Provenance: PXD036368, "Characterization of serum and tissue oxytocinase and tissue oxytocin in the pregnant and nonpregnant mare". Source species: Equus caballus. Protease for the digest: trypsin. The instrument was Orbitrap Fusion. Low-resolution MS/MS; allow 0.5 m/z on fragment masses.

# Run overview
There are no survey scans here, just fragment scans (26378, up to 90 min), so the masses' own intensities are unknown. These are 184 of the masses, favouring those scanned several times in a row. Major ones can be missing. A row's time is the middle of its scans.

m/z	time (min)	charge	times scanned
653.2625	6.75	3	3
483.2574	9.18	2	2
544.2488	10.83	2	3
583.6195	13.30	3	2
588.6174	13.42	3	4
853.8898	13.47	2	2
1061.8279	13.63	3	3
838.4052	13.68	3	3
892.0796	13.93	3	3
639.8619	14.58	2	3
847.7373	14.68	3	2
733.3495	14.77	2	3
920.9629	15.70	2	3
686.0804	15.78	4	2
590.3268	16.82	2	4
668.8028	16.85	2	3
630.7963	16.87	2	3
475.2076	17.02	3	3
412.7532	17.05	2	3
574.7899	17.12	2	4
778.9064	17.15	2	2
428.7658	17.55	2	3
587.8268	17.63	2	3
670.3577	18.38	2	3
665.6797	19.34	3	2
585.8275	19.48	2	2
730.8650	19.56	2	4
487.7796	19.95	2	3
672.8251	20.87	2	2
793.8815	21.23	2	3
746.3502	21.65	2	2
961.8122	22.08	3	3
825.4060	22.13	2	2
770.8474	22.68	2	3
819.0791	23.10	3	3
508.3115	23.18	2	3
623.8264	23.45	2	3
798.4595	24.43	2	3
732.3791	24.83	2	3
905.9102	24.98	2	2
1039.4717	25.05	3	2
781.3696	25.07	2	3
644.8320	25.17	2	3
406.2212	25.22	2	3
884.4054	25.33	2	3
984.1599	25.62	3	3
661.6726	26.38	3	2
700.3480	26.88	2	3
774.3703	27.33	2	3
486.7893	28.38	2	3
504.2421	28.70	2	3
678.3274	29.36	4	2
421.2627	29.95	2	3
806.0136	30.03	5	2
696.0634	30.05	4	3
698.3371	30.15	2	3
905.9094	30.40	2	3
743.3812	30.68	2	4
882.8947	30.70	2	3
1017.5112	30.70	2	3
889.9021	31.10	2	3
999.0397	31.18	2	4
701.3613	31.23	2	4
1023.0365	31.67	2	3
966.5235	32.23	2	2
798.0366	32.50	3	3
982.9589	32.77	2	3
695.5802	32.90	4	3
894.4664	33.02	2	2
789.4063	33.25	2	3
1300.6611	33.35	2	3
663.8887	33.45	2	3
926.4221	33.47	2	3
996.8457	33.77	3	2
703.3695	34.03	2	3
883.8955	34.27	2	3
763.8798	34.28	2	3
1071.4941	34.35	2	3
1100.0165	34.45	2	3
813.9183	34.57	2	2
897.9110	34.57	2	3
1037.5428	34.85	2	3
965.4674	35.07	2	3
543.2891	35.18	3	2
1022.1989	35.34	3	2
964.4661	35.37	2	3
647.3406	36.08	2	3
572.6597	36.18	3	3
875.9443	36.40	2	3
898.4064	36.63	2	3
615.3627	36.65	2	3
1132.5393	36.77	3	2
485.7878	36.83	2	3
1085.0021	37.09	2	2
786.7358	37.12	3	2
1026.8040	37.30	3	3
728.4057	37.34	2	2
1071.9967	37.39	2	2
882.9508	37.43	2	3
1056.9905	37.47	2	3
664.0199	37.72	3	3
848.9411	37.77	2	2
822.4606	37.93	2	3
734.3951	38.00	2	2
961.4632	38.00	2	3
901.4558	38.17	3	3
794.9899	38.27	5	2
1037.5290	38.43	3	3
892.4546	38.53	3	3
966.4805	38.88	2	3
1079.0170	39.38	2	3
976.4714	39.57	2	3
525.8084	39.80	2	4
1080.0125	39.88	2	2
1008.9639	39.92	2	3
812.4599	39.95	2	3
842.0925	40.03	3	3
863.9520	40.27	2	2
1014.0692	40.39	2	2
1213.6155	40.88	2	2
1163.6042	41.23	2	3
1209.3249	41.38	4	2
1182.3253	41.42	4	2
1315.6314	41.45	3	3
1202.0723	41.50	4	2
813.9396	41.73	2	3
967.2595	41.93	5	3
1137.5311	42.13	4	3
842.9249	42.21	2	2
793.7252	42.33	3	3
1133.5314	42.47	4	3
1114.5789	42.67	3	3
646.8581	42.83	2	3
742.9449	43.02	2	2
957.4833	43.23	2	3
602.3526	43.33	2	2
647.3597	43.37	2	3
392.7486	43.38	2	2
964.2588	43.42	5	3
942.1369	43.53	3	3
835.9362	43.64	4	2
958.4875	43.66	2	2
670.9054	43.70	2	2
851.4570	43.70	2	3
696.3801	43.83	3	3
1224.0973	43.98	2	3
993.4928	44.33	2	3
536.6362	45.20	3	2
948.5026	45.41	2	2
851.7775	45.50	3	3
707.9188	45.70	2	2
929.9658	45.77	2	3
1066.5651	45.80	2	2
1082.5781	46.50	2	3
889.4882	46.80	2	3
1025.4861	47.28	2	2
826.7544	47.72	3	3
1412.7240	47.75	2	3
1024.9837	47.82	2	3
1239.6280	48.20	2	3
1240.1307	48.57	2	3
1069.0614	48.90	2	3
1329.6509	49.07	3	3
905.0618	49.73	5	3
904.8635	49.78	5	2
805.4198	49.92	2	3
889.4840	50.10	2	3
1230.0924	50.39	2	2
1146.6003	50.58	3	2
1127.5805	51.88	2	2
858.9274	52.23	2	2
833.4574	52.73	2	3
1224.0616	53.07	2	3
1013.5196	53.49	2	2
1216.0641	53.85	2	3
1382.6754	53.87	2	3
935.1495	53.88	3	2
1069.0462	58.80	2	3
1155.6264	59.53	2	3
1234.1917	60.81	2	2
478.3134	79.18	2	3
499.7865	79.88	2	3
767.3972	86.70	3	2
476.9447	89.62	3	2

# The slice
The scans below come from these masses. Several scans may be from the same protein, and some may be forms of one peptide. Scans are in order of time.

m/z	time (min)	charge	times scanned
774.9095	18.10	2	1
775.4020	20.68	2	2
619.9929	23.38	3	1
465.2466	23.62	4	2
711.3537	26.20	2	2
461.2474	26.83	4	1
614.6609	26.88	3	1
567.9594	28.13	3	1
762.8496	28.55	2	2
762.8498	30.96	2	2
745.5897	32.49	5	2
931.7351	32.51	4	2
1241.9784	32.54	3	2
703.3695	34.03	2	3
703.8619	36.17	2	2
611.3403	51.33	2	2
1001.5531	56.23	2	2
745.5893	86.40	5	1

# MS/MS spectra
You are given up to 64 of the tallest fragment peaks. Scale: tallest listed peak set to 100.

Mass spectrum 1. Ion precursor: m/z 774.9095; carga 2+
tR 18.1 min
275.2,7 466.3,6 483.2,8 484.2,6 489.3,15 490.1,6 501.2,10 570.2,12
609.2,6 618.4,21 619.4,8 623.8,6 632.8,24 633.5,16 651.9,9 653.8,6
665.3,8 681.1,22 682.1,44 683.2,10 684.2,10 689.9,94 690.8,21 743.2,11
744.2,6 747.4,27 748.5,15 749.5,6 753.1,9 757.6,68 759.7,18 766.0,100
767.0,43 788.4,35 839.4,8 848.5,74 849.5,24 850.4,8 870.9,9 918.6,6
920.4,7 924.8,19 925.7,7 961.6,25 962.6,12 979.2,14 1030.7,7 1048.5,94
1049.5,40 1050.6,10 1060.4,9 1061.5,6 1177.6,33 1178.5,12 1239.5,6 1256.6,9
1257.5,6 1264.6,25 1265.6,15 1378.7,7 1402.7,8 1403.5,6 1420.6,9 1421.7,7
Peak annotations: 275.2 is y2 +KK | 489.3 is y4 +TL | 618.4 is y5 +E | 747.4 is y6 +E | 848.5 is y7 +T | 961.6 is y8 +I | 1048.5 is y9 +S | 1177.6 is y10 +E | 1264.6 is y11 +S | 632.8 is y11++ | 1378.7 is y12 +N | 689.9 is y12++ | 501.2 is b5 | 1060.4 is b10 | 1402.7 is b13 +TLK | 1030.7 is y9-H2O | 623.8 is y11-H2O++ | 483.2 is b5-H2O | 570.2 is b6-H2O | 1256.6 is b12-H2O | 766.0 is precursor-H2O++ | 490.1 is y4 iso1 | 619.4 is y5 iso1 | 748.5 is y6 iso1 | 849.5 is y7 iso1 | 962.6 is y8 iso1 | 1049.5 is y9 iso1 | 1061.5 is b10 iso1 | 1178.5 is y10 iso1 | 1265.6 is y11 iso1 | 1403.5 is b13 iso1
Suggested sequence: GLNSESITEETLKK
Probability: 0.99

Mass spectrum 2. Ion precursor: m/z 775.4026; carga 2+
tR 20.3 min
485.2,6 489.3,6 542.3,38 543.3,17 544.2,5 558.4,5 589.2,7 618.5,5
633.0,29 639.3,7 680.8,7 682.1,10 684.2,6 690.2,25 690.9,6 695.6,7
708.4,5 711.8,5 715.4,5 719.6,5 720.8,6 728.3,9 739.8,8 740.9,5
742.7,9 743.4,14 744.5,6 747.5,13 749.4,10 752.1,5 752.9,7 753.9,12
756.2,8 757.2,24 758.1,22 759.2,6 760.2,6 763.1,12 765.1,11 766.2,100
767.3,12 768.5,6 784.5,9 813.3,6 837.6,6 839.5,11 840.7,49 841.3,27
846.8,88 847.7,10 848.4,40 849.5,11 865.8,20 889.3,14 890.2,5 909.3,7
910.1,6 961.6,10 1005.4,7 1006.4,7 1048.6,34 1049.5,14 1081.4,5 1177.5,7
Compared with scan 1, this peptide measures about 0.99 Da heavier. Shared peaks include that scan's y4, y5, y6, y7, y8, y9, y10 and y11++.
Peak annotations: 489.3 is y4 | 618.5 is y5 +E | 747.5 is y6 +E | 848.4 is y7 +T | 961.6 is y8 +I | 1048.6 is y9 +S | 1177.5 is y10 +E | 633.0 is y11++ +S | 589.2 is b6 | 485.2 is b5-NH3 | 684.2 is b7-H2O | 766.2 is precursor-H2O++ | 849.5 is y7 iso1 | 1049.5 is y9 iso1
Suggested sequence: GLN[Deamidated]SESITEETLKK
Probability: 0.95

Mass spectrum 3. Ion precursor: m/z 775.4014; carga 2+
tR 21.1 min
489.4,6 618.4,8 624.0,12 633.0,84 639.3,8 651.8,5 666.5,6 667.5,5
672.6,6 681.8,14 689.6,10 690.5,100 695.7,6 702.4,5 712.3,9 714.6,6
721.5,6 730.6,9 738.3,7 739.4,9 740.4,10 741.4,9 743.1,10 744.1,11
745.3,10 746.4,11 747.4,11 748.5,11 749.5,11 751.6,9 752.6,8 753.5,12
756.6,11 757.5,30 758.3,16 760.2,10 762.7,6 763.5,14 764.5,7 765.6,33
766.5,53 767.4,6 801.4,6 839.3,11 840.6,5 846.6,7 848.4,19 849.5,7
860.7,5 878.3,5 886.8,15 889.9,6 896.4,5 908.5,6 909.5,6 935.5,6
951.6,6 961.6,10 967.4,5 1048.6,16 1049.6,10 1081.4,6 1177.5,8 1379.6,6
The same precursor as scan 2. Shared peaks include scan 2's y4, y5, y6, y7, y8, y9, y10 and y11++.
Peak annotations: 489.4 is y4 | 618.4 is y5 +E | 747.4 is y6 +E | 848.4 is y7 +T | 961.6 is y8 +I | 1048.6 is y9 +S | 1177.5 is y10 +E | 633.0 is y11++ +S | 1379.6 is y12 +N[Deamidated] | 690.5 is y12++ | 702.4 is b7 | 624.0 is y11-H2O++ | 766.5 is precursor-H2O++ | 849.5 is y7 iso1 | 1049.6 is y9 iso1
Suggested sequence: GLN[Deamidated]SESITEETLKK
Probability: 0.98

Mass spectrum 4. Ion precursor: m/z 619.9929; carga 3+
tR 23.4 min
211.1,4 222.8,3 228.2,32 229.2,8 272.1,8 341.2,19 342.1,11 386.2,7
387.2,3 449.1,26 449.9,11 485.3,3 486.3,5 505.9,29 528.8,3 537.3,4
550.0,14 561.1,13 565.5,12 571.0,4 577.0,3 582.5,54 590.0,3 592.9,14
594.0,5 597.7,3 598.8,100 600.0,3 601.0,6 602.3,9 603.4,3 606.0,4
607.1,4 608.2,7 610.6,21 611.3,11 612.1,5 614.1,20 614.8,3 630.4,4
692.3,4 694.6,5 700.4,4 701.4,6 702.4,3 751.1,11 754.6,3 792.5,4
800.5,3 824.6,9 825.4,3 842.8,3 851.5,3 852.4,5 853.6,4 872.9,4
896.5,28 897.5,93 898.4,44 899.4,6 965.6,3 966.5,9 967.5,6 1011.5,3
Peak annotations: 565.5 is y9++ | 751.1 is y12++ +NKE | 824.6 is y13++ +M[Oxidation] | 582.5 is y14+++ +P | 211.1 is b2 +LP | 897.5 is b7-H2O | 550.0 is y13+++ or b9++ | 614.1 is precursor-H2O+++ | 898.4 is b7-H2O iso1
Suggested sequence: LPM[Oxidation]NKEWPSSLDLRR
Probability: 0.99

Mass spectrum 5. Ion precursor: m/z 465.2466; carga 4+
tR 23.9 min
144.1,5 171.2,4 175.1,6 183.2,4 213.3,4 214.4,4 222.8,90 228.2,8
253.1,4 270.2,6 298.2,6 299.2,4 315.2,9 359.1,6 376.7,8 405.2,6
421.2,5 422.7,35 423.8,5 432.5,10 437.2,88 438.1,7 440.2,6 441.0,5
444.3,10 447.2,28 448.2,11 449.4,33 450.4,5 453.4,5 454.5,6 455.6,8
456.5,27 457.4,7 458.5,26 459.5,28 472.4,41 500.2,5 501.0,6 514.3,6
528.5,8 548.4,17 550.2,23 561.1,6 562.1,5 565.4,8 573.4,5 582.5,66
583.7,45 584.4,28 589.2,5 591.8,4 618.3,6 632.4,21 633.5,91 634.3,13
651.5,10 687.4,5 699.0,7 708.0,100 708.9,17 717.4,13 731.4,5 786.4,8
Peak annotations: 175.1 is y1 +R | 444.3 is y3 +LR | 222.8 is y3++ | 315.2 is y8+++ | 565.4 is y9++ +W | 582.5 is y14+++ | 458.5 is b7++ | 708.0 is b12++ | 449.4 is b7-H2O++ | 183.2 is a2 | 472.4 is y8++ or b4 | 550.2 is b9++ or y13+++
Suggested sequence: LPM[Oxidation]NKEWPSSLDLRR
Probability: 0.70
Other contenders: LPMNKEW[Oxidation]PSSLDLRR 0.20

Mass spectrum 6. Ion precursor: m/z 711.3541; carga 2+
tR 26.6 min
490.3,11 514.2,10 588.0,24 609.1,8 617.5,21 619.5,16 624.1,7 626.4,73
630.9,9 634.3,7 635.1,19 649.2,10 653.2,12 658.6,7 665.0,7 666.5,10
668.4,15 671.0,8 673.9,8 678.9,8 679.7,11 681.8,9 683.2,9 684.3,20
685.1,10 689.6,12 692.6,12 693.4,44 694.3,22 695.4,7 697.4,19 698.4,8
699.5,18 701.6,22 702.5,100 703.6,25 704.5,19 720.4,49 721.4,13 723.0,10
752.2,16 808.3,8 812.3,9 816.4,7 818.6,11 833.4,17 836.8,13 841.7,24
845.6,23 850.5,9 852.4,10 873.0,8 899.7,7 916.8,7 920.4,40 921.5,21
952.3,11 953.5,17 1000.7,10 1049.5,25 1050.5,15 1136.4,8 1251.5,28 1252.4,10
Relative to scan 3, the neutral mass is about 128.09 Da lighter. Shifted by that mass: scan 3's y5 to 490.3 (y4 here), y6 to 619.5 (y5 here), y7 to 720.4 (y6 here), y8 to 833.4 (y7 here), y9 to 920.4 (y8 here).
Peak annotations: 490.3 is y4 | 619.5 is y5 +E | 720.4 is y6 +T | 833.4 is y7 +I | 920.4 is y8 +S | 1049.5 is y9 +E | 1136.4 is y10 +S | 1251.5 is y11 +N[Deamidated] | 626.4 is y11++ | 816.4 is y7-NH3 | 673.9 is y12-H2O++ | 684.3 is b7-H2O | 702.5 is precursor-H2O++ | 685.1 is b7-H2O iso1 | 721.4 is y6 iso1 | 921.5 is y8 iso1 | 1050.5 is y9 iso1 | 1252.4 is y11 iso1
Suggested sequence: GLN[Deamidated]SESITEETLK
Probability: 0.98

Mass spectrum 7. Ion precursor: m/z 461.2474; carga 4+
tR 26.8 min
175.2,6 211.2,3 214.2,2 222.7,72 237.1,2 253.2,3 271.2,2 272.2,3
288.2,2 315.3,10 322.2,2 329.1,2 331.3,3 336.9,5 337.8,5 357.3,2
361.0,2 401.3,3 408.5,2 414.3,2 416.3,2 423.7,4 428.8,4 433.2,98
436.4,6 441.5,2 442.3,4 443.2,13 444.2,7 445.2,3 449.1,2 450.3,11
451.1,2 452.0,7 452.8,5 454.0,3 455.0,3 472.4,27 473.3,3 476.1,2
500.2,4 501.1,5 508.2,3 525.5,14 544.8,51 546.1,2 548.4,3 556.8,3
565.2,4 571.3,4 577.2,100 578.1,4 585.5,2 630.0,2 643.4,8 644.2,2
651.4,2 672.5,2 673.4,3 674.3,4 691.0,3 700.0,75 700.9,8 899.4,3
Peak annotations: 175.2 is y1 +R | 331.3 is y2 +R | 222.7 is y3++ +L | 423.7 is y7++ | 472.4 is y8++ +P | 315.3 is y8+++ | 630.0 is y10++ +EW | 544.8 is y13+++ +MNK | 577.2 is y14+++ +P | 211.2 is b2 +LP | 899.4 is b7 | 450.3 is b7++ | 700.0 is b12++
Suggested sequence: LPMNKEWPSSLDLRR
Probability: 0.99

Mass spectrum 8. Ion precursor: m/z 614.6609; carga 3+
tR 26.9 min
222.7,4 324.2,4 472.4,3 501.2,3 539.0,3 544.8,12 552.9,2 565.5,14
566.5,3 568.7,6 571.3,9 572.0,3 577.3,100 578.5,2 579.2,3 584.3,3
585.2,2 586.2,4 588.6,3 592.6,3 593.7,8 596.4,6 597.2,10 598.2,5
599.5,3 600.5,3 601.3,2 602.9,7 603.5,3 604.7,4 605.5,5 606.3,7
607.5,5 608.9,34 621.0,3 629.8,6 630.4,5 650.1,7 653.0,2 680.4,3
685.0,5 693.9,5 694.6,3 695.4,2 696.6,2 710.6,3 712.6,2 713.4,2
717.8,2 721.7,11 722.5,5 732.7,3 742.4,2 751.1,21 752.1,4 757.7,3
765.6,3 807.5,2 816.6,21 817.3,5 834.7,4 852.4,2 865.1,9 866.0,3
Compared with scan 4, the neutral mass is about 16.00 Da lighter. Shared peaks include that scan's y9++ and y12++. Shifted by that mass, divided by the ion's charge: scan 4's y13++ to 816.6.
Peak annotations: 565.5 is y9++ | 751.1 is y12++ +NKE | 816.6 is y13++ +M | 544.8 is y13+++ | 865.1 is y14++ +P | 584.3 is b5 | 713.4 is b6 +E | 571.3 is y14-H2O+++ or y14-NH3+++ | 608.9 is precursor-H2O+++
Suggested sequence: LPMNKEWPSSLDLRR
Probability: 0.99

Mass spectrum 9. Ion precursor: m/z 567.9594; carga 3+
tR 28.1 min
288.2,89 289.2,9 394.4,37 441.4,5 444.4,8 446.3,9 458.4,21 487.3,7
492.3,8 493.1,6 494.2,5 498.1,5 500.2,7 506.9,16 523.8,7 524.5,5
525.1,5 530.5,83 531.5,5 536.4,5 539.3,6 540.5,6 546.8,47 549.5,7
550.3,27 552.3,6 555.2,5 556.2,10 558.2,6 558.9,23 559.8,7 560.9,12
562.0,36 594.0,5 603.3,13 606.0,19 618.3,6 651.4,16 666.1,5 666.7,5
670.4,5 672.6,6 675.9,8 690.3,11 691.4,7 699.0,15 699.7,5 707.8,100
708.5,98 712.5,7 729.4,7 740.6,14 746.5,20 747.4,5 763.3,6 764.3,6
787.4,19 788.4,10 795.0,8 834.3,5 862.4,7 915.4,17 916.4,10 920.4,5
Relative to scan 4, this peptide measures about 156.10 Da lighter. Moved by the same mass, divided by the ion's charge: scan 4's y9++ to 487.3 (y8++ here), y13++ to 746.5 (y12++ here), y14+++ to 530.5 (y13+++ here).
Peak annotations: 288.2 is y2 +LR | 603.3 is y5 +SLD | 690.3 is y6 +S | 787.4 is y7 +P | 394.4 is y7++ | 487.3 is y8++ +W | 746.5 is y12++ | 795.0 is y13++ +P | 530.5 is y13+++ | 729.4 is b6 | 915.4 is b7 +W | 458.4 is b7++ | 506.9 is b8++ +P | 550.3 is b9++ +S | 707.8 is b12++ +SLD | 764.3 is b13++ +L | 699.0 is b12-H2O++ | 562.0 is precursor-H2O+++ | 788.4 is y7 iso1 | 916.4 is b7 iso1
Suggested sequence: LPM[Oxidation]NKEWPSSLDLR
Probability: 0.99

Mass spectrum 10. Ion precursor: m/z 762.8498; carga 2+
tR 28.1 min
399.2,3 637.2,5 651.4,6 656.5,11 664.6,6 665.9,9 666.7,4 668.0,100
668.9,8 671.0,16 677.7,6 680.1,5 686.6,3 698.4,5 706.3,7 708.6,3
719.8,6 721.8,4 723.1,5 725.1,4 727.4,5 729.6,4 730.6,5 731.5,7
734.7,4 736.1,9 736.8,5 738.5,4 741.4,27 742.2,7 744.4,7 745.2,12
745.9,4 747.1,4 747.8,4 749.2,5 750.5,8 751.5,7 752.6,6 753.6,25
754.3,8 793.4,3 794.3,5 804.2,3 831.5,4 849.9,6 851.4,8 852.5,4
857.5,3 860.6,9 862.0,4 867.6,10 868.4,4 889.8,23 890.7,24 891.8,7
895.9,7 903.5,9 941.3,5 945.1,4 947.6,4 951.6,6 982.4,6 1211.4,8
Peak annotations: 651.4 is y5 | 851.4 is y7 +SL | 982.4 is y8 +M | 1211.4 is y10 +DN | 671.0 is y11++ +E | 857.5 is b8-NH3 | 753.6 is precursor-H2O++ | 852.5 is y7 iso1
Suggested sequence: ALEDNMSLDEIM[Oxidation]K
Probability: 0.90

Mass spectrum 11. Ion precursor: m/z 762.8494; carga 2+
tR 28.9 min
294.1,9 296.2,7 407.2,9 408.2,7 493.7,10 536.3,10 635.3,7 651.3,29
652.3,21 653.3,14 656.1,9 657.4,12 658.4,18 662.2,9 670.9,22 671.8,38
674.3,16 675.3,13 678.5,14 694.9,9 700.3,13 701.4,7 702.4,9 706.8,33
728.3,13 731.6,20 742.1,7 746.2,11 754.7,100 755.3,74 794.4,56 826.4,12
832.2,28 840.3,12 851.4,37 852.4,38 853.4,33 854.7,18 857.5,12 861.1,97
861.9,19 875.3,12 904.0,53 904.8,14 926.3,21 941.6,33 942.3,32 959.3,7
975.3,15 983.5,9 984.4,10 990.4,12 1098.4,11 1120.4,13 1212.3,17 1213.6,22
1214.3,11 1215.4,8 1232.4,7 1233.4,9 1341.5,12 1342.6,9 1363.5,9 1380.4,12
Same precursor as scan 10. Recurring here: that scan's y5, y7 and y11++.
Peak annotations: 294.1 is y2 +M[Oxidation]K | 407.2 is y3 +I | 536.3 is y4 +E | 651.3 is y5 +D | 851.4 is y7 +SL | 670.9 is y11++ | 674.3 is b6 | 296.2 is b3-H2O | 656.1 is b6-H2O | 1213.6 is b11-H2O | 754.7 is precursor-NH3++
Suggested sequence: ALEDNMSLDEIM[Oxidation]K
Probability: 0.99

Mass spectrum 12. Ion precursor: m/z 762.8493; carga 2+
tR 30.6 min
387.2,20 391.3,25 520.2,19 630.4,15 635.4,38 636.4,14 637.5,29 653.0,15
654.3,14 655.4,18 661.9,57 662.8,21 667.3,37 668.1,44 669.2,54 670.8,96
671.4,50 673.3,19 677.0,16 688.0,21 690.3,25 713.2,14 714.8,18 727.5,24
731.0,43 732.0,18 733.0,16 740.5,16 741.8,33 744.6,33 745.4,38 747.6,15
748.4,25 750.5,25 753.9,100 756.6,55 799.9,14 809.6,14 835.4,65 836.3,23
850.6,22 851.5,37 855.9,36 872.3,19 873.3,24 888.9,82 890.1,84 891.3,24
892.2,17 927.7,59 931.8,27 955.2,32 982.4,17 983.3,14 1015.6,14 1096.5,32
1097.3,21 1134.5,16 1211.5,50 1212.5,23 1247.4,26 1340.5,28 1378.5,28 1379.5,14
The same precursor as scan 10, but 2 min later. A modification may sit on another residue here, which would move the fragments between the two sites. Recurring here: scan 10's y8, y10 and y11++.
Peak annotations: 391.3 is y3 +IMK | 520.2 is y4 +E | 635.4 is y5 +D | 748.4 is y6 +L | 835.4 is y7 +S | 982.4 is y8 +M[Oxidation] | 1096.5 is y9 +N | 1211.5 is y10 +D | 1340.5 is y11 +E | 670.8 is y11++ | 727.5 is y12++ +L | 690.3 is b6 | 1134.5 is b10 | 1247.4 is b11 +I | 1378.5 is b12 +M | 673.3 is b6-NH3 | 872.3 is b8-H2O | 873.3 is b8-NH3 | 753.9 is precursor-H2O++ | 636.4 is y5 iso1 | 836.3 is y7 iso1 | 1097.3 is y9 iso1 | 1212.5 is y10 iso1 | 1379.5 is b12 iso1
Suggested sequence: ALEDNM[Oxidation]SLDEIMK
Probability: 0.99

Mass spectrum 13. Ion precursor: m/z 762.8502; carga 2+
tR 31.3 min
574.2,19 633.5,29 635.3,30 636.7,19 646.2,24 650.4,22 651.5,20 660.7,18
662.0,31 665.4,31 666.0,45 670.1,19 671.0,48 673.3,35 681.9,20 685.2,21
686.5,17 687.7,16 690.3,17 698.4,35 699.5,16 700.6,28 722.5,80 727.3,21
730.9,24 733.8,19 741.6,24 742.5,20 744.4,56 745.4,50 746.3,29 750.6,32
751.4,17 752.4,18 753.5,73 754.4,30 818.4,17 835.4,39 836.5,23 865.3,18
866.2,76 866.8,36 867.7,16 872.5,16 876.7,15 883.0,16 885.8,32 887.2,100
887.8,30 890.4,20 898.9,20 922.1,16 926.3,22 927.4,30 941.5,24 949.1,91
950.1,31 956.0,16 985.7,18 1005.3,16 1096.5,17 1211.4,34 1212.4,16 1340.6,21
The same precursor as scan 12. Shared peaks include that scan's b6, y5, y7, y9, y10, y11, y11++ and y12++.
Peak annotations: 635.3 is y5 | 835.4 is y7 +SL | 1096.5 is y9 +NM[Oxidation] | 1211.4 is y10 +D | 1340.6 is y11 +E | 671.0 is y11++ | 727.3 is y12++ +L | 690.3 is b6 | 890.4 is b8 +SL | 1005.3 is b9 +D | 872.5 is b8-H2O | 753.5 is precursor-H2O++ | 836.5 is y7 iso1 | 1212.4 is y10 iso1
Suggested sequence: ALEDNM[Oxidation]SLDEIMK
Probability: 0.99

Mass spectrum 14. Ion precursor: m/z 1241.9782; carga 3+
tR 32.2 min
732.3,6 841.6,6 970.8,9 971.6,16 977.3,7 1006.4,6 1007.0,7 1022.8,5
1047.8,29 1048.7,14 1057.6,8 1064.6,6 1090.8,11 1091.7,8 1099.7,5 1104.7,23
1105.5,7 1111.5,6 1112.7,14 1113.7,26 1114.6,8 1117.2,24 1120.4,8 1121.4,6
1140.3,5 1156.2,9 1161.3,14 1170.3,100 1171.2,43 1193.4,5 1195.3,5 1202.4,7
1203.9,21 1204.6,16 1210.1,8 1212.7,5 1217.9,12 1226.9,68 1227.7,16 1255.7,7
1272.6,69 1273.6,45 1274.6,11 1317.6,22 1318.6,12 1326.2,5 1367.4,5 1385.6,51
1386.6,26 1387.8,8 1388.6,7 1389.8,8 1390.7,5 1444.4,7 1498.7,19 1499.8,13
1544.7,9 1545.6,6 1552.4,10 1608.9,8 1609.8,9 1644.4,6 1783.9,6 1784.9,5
Peak annotations: 732.3 is y7 | 1272.6 is y12 | 1385.6 is y13 +L | 1498.7 is y14 +I | 1783.9 is y17 +ATL | 1090.8 is y21++ | 1140.3 is y22++ +V | 1203.9 is y24++ +AG | 1444.4 is y28++ | 1552.4 is y30++ +SE | 1608.9 is y31++ +I | 1644.4 is y32++ +A | 1202.4 is b11 | 1317.6 is b12 +D | 1544.7 is b15 +AGV | 970.8 is b19++ | 1113.7 is b22++ +ATL | 1170.3 is b23++ +I | 1226.9 is b24++ +L | 1389.8 is b27++ +PTQ | 1112.7 is b33+++ | 1104.7 is b22-H2O++ | 1273.6 is y12 iso1 | 1318.6 is b12 iso1 | 1386.6 is y13 iso1 | 1499.8 is y14 iso1 | 1545.6 is b15 iso1 | 1784.9 is y17 iso1
Suggested sequence: VISHAISEHVEDAGVHSGDATLILPTQTISQGAIEK
Probability: 0.99

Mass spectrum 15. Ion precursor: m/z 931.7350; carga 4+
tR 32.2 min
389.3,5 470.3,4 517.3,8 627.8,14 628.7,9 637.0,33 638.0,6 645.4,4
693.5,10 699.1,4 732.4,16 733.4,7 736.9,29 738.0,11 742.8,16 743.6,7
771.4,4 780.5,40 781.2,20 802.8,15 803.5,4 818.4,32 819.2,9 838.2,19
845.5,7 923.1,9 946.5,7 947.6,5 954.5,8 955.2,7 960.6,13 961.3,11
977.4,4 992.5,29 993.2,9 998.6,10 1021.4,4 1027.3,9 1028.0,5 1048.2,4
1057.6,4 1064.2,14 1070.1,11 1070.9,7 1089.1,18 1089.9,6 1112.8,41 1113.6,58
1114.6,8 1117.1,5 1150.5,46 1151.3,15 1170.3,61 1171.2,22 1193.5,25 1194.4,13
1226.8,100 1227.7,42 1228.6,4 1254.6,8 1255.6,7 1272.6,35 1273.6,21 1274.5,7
The same neutral mass as scan 14, in a different charge state and at about the same time. The peaks in common include that scan's b22++, b23++, b24++, b33+++, y7 and y12.
Peak annotations: 389.3 is y3 +IEK | 517.3 is y5 +GA | 645.4 is y6 +Q | 732.4 is y7 +S | 845.5 is y8 +I | 946.5 is y9 +T | 1272.6 is y12 +PTQ | 637.0 is y12++ | 693.5 is y13++ +L | 1113.6 is b22++ | 742.8 is b22+++ | 1170.3 is b23++ +I | 780.5 is b23+++ | 1226.8 is b24++ +L | 818.4 is b24+++ | 960.6 is b28+++ | 1027.3 is b30+++ +IS | 1070.1 is b31+++ +Q | 1089.1 is b32+++ +G | 1112.8 is b33+++ +A | 1150.5 is b34+++ +I | 1193.5 is b35+++ +E | 1254.6 is y12-H2O | 733.4 is y7 iso1 | 947.6 is y9 iso1 | 1273.6 is y12 iso1
Suggested sequence: VISHAISEHVEDAGVHSGDATLILPTQTISQGAIEK
Probability: 0.90

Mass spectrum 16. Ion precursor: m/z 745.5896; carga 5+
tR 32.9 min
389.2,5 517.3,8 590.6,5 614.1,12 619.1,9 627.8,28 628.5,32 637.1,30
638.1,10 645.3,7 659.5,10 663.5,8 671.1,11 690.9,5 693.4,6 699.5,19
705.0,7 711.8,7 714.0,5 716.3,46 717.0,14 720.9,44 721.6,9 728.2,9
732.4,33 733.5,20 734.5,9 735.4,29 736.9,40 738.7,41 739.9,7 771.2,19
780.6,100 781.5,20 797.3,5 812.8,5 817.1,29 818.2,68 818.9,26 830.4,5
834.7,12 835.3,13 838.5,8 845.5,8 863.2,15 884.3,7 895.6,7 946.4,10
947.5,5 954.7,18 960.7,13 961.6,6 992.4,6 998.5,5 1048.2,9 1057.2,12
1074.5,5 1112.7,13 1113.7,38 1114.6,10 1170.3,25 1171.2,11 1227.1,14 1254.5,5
Same neutral mass as scan 15, in a different charge state. The peaks in common include scan 15's y3, y5, y6, y7, y8, y9, y12++ and y13++.
Peak annotations: 389.2 is y3 +IEK | 517.3 is y5 +GA | 645.3 is y6 +Q | 732.4 is y7 +S | 845.5 is y8 +I | 946.4 is y9 +T | 1074.5 is y10 +Q | 637.1 is y12++ +PT | 693.4 is y13++ +L | 659.5 is b12++ | 1057.2 is b21++ | 1113.7 is b22++ +L | 1170.3 is b23++ +I | 780.6 is b23+++ | 1227.1 is b24++ +L | 818.2 is b24+++ | 960.7 is b28+++ | 1254.5 is y12-H2O | 1048.2 is b21-H2O++ | 733.5 is y7 iso1 | 947.5 is y9 iso1
Suggested sequence: VISHAISEHVEDAGVHSGDATLILPTQTISQGAIEK
Probability: 0.90

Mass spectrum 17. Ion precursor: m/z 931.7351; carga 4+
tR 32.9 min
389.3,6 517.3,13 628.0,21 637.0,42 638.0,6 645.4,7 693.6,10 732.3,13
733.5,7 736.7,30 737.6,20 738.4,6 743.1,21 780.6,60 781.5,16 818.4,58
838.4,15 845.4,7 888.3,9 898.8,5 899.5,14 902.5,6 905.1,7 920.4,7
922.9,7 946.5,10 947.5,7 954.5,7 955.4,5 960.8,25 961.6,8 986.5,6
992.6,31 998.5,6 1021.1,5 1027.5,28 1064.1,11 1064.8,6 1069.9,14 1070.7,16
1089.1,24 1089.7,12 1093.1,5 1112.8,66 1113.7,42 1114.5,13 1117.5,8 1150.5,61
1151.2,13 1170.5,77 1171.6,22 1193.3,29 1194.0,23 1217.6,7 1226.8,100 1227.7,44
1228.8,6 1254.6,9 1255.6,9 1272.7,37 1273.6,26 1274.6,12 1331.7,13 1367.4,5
Same neutral mass as scan 16, at another charge and at about the same time. Shared peaks include scan 16's y3, y5, y6, y7, y8, y9, y12++ and y13++.
Peak annotations: 389.3 is y3 +IEK | 517.3 is y5 +GA | 645.4 is y6 +Q | 732.3 is y7 +S | 845.4 is y8 +I | 946.5 is y9 +T | 1272.7 is y12 +PTQ | 637.0 is y12++ | 693.6 is y13++ +L | 743.1 is b22+++ | 1170.5 is b23++ +I | 780.6 is b23+++ | 1226.8 is b24++ +L | 818.4 is b24+++ | 960.8 is b28+++ | 1027.5 is b30+++ +IS | 1089.1 is b32+++ +QG | 1112.8 is b33+++ +A | 1150.5 is b34+++ +I | 1193.3 is b35+++ +E | 1254.6 is y12-H2O | 1255.6 is y12-NH3 | 1217.6 is b24-H2O++ | 947.5 is y9 iso1 | 1273.6 is y12 iso1
Suggested sequence: VISHAISEHVEDAGVHSGDATLILPTQTISQGAIEK
Probability: 0.90

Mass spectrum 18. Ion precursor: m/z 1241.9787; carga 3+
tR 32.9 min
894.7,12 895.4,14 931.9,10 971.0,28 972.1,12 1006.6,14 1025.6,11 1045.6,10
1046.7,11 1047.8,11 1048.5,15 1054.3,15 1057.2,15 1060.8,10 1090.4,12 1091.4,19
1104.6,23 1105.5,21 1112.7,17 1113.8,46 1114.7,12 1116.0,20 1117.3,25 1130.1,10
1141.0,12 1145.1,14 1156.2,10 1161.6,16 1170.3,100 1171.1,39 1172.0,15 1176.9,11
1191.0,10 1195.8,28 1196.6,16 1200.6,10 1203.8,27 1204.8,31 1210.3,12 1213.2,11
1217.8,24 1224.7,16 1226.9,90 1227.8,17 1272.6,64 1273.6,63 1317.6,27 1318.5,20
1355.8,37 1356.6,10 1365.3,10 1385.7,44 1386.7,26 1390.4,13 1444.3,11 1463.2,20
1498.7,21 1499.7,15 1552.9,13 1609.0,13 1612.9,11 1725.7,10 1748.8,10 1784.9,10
Same precursor as scan 14. Shared peaks include that scan's b22++, b23++, b24++, y12, y13, y14, y28++ and y31++.
Peak annotations: 1272.6 is y12 | 1385.7 is y13 +L | 1498.7 is y14 +I | 1444.3 is y28++ | 1609.0 is y31++ +ISE | 1317.6 is b12 | 971.0 is b19++ | 1006.6 is b20++ +A | 1057.2 is b21++ +T | 1113.8 is b22++ +L | 1170.3 is b23++ +I | 1226.9 is b24++ +L | 1217.8 is b24-H2O++ | 1273.6 is y12 iso1 | 1318.5 is b12 iso1 | 1386.7 is y13 iso1 | 1499.7 is y14 iso1
Suggested sequence: VISHAISEHVEDAGVHSGDATLILPTQTISQGAIEK
Probability: 0.90

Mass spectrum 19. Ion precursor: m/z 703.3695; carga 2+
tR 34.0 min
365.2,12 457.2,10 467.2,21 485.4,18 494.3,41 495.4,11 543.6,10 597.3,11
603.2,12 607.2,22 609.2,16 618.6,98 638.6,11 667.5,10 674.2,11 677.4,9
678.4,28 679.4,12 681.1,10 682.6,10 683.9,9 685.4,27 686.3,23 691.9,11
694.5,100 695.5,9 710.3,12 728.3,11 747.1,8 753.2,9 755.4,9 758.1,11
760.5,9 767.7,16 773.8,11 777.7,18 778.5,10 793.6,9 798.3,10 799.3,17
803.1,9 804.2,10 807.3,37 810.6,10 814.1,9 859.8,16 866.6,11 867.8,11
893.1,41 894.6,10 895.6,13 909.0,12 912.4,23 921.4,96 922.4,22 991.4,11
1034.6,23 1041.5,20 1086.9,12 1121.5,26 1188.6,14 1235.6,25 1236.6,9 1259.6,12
Peak annotations: 365.2 is y3 +FAK | 494.3 is y4 +E | 607.2 is y5 +L | 678.4 is y6 +A | 807.3 is y7 +E | 921.4 is y8 +N | 1034.6 is y9 +L | 1121.5 is y10 +S | 1235.6 is y11 +N | 618.6 is y11++ | 485.4 is b5 | 728.3 is b7 +NE | 799.3 is b8 +A | 912.4 is b9 +L | 1041.5 is b10 +E | 1188.6 is b11 +F | 1259.6 is b12 +A | 467.2 is b5-H2O | 710.3 is b7-H2O | 457.2 is a5 | 694.5 is precursor-H2O++ | 495.4 is y4 iso1 | 679.4 is y6 iso1 | 922.4 is y8 iso1 | 1236.6 is y11 iso1
Suggested sequence: AVNSLNEALEFAK
Probability: 0.99

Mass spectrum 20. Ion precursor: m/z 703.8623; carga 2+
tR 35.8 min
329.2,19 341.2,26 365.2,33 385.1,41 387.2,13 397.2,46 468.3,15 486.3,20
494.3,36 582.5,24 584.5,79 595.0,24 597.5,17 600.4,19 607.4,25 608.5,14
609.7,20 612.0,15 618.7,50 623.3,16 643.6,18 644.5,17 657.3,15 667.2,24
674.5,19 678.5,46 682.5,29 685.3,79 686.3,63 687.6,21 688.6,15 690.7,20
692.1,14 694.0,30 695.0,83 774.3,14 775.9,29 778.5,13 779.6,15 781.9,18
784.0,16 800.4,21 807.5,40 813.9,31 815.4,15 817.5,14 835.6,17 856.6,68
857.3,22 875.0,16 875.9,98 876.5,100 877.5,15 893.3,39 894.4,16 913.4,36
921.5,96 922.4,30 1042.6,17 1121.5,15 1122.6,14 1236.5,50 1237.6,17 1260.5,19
Compared with scan 19, the neutral mass is about 0.99 Da heavier. The peaks in common include that scan's y3, y4, y5, y6, y7, y8, y10 and y11++.
Peak annotations: 365.2 is y3 +FAK | 494.3 is y4 +E | 607.4 is y5 +L | 678.5 is y6 +A | 807.5 is y7 +E | 921.5 is y8 +N | 1121.5 is y10 +SL | 1236.5 is y11 +N[Deamidated] | 618.7 is y11++ | 486.3 is b5 | 600.4 is b6 +N | 800.4 is b8 +EA | 913.4 is b9 +L | 1042.6 is b10 +E | 1260.5 is b12 +FA | 468.3 is b5-H2O | 695.0 is precursor-H2O++ | 922.4 is y8 iso1 | 1237.6 is y11 iso1
Suggested sequence: AVN[Deamidated]SLNEALEFAK
Probability: 0.95

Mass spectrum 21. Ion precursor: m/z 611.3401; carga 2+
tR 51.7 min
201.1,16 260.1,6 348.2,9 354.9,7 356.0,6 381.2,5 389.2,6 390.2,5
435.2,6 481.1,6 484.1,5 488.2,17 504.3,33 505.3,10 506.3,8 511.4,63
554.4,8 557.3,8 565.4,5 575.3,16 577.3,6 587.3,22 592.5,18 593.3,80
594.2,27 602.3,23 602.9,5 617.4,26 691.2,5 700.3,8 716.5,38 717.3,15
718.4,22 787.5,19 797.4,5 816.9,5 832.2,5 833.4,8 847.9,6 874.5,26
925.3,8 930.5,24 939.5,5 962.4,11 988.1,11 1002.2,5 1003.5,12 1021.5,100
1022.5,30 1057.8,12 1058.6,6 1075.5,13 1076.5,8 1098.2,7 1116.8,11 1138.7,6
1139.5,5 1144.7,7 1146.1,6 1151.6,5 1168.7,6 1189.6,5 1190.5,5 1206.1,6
Peak annotations: 260.1 is y2 +LK | 389.2 is y3 +E | 504.3 is y4 +D | 617.4 is y5 +L | 716.5 is y6 +V | 787.5 is y7 +A | 874.5 is y8 +S | 1021.5 is y9 +F | 511.4 is y9++ | 201.1 is b2 +SI | 348.2 is b3 +F | 435.2 is b4 +S | 506.3 is b5 +A | 718.4 is b7 +VL | 833.4 is b8 +D | 962.4 is b9 +E | 1075.5 is b10 +L | 1003.5 is y9-H2O | 488.2 is b5-H2O | 587.3 is b6-H2O | 700.3 is b7-H2O | 577.3 is a6 | 602.3 is precursor-H2O++ | 505.3 is y4 iso1 | 717.3 is y6 iso1 | 1022.5 is y9 iso1 | 1076.5 is b10 iso1
Suggested sequence: SIFSAVLDELK
Probability: 0.99

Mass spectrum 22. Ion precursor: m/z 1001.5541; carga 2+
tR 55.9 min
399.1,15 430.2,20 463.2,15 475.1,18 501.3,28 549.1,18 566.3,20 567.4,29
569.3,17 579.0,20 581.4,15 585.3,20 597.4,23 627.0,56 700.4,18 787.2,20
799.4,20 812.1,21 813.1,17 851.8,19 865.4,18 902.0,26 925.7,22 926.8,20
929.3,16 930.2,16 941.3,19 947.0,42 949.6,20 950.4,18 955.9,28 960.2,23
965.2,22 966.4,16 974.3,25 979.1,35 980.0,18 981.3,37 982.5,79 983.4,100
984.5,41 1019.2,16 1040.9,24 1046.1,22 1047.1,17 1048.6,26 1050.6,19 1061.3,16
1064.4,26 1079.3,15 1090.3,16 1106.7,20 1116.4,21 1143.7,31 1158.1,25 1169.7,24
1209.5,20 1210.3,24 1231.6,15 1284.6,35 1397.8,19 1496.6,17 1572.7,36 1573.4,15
Against scan 21, the neutral mass is about 780.43 Da heavier. Moved by the same mass: that scan's y2 to 1040.9 (y9 here), y3 to 1169.7 (y10 here), y4 to 1284.6 (y11 here), y5 to 1397.8 (y12 here), y6 to 1496.6 (y13 here).
Peak annotations: 430.2 is y3 +PWK | 501.3 is y4 +A | 799.4 is y7 +VAQ | 1040.9 is y9 +LK | 1169.7 is y10 +E | 585.3 is y10++ | 1284.6 is y11 +D | 1397.8 is y12 +L | 1496.6 is y13 +V | 1572.7 is b15 | 700.4 is y6 or b7-H2O
Suggested sequence: SIFSAVLDELKVAQAPWK
Probability: 0.90

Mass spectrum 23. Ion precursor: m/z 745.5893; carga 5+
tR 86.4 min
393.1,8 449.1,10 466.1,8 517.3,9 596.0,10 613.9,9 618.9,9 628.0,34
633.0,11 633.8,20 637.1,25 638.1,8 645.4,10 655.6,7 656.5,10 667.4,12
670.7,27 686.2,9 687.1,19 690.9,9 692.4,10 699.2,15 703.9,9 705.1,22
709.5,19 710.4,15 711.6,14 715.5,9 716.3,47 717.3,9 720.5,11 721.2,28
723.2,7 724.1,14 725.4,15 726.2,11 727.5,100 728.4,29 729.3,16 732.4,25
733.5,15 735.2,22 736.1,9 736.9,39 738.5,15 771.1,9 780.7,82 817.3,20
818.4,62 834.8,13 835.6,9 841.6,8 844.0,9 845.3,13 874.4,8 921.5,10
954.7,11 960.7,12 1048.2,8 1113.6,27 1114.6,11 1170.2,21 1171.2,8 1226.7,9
Same neutral mass as scan 15, in a different charge state, but 54 min later. Recurring here: that scan's b23+++, b24++, b24+++, y5, y6, y7, y8 and y12++.
Peak annotations: 517.3 is y5 | 645.4 is y6 +Q | 732.4 is y7 +S | 845.3 is y8 +I | 637.1 is y12++ | 727.5 is y21+++ | 1113.6 is b22++ | 1170.2 is b23++ +I | 780.7 is b23+++ | 1226.7 is b24++ +L | 818.4 is b24+++ | 1048.2 is b21-H2O++ | 733.5 is y7 iso1
Suggested sequence: VISHAISEHVEDAGVHSGDATLILPTQTISQGAIEK
Probability: 0.90

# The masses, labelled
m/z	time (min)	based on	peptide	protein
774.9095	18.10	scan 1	GLNSESITEETLKK	CPS1
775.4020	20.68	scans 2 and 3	GLN[Deamidated]SESITEETLKK	CPS1
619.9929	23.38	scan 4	LPM[Oxidation]NKEWPSSLDLRR	CPS1
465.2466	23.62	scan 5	LPM[Oxidation]NKEWPSSLDLRR (site uncertain)	CPS1
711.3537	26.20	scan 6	GLN[Deamidated]SESITEETLK	CPS1
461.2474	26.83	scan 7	LPMNKEWPSSLDLRR	CPS1
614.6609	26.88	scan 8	LPMNKEWPSSLDLRR	CPS1
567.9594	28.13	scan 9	LPM[Oxidation]NKEWPSSLDLR	CPS1
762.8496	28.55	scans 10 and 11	ALEDNMSLDEIM[Oxidation]K	CPS1
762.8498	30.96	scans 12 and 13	ALEDNM[Oxidation]SLDEIMK	CPS1
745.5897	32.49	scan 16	VISHAISEHVEDAGVHSGDATLILPTQTISQGAIEK	CPS1
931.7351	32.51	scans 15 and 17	VISHAISEHVEDAGVHSGDATLILPTQTISQGAIEK	CPS1
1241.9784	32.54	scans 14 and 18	VISHAISEHVEDAGVHSGDATLILPTQTISQGAIEK	CPS1
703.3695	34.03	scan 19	AVNSLNEALEFAK	CPS1
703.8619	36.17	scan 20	AVN[Deamidated]SLNEALEFAK	CPS1
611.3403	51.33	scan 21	SIFSAVLDELK	CPS1
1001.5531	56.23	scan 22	SIFSAVLDELKVAQAPWK	CPS1
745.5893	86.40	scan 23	VISHAISEHVEDAGVHSGDATLILPTQTISQGAIEK	CPS1

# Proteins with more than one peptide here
- Scans 1, 2, 3, 4, 5, 6, 7, 8, 9, 10, 11, 12, 13, 14, 15, 16, 17, 18, 19, 20, 21, 22 and 23: 9 peptides of Carbamoyl-phosphate synthase [ammonia], mitochondrial (CPS1, A0A5F5PLR6). These scans cover residues 843-857, 873-885, 909-922, 1106-1136 and 1203-1238 of its 1516 residues.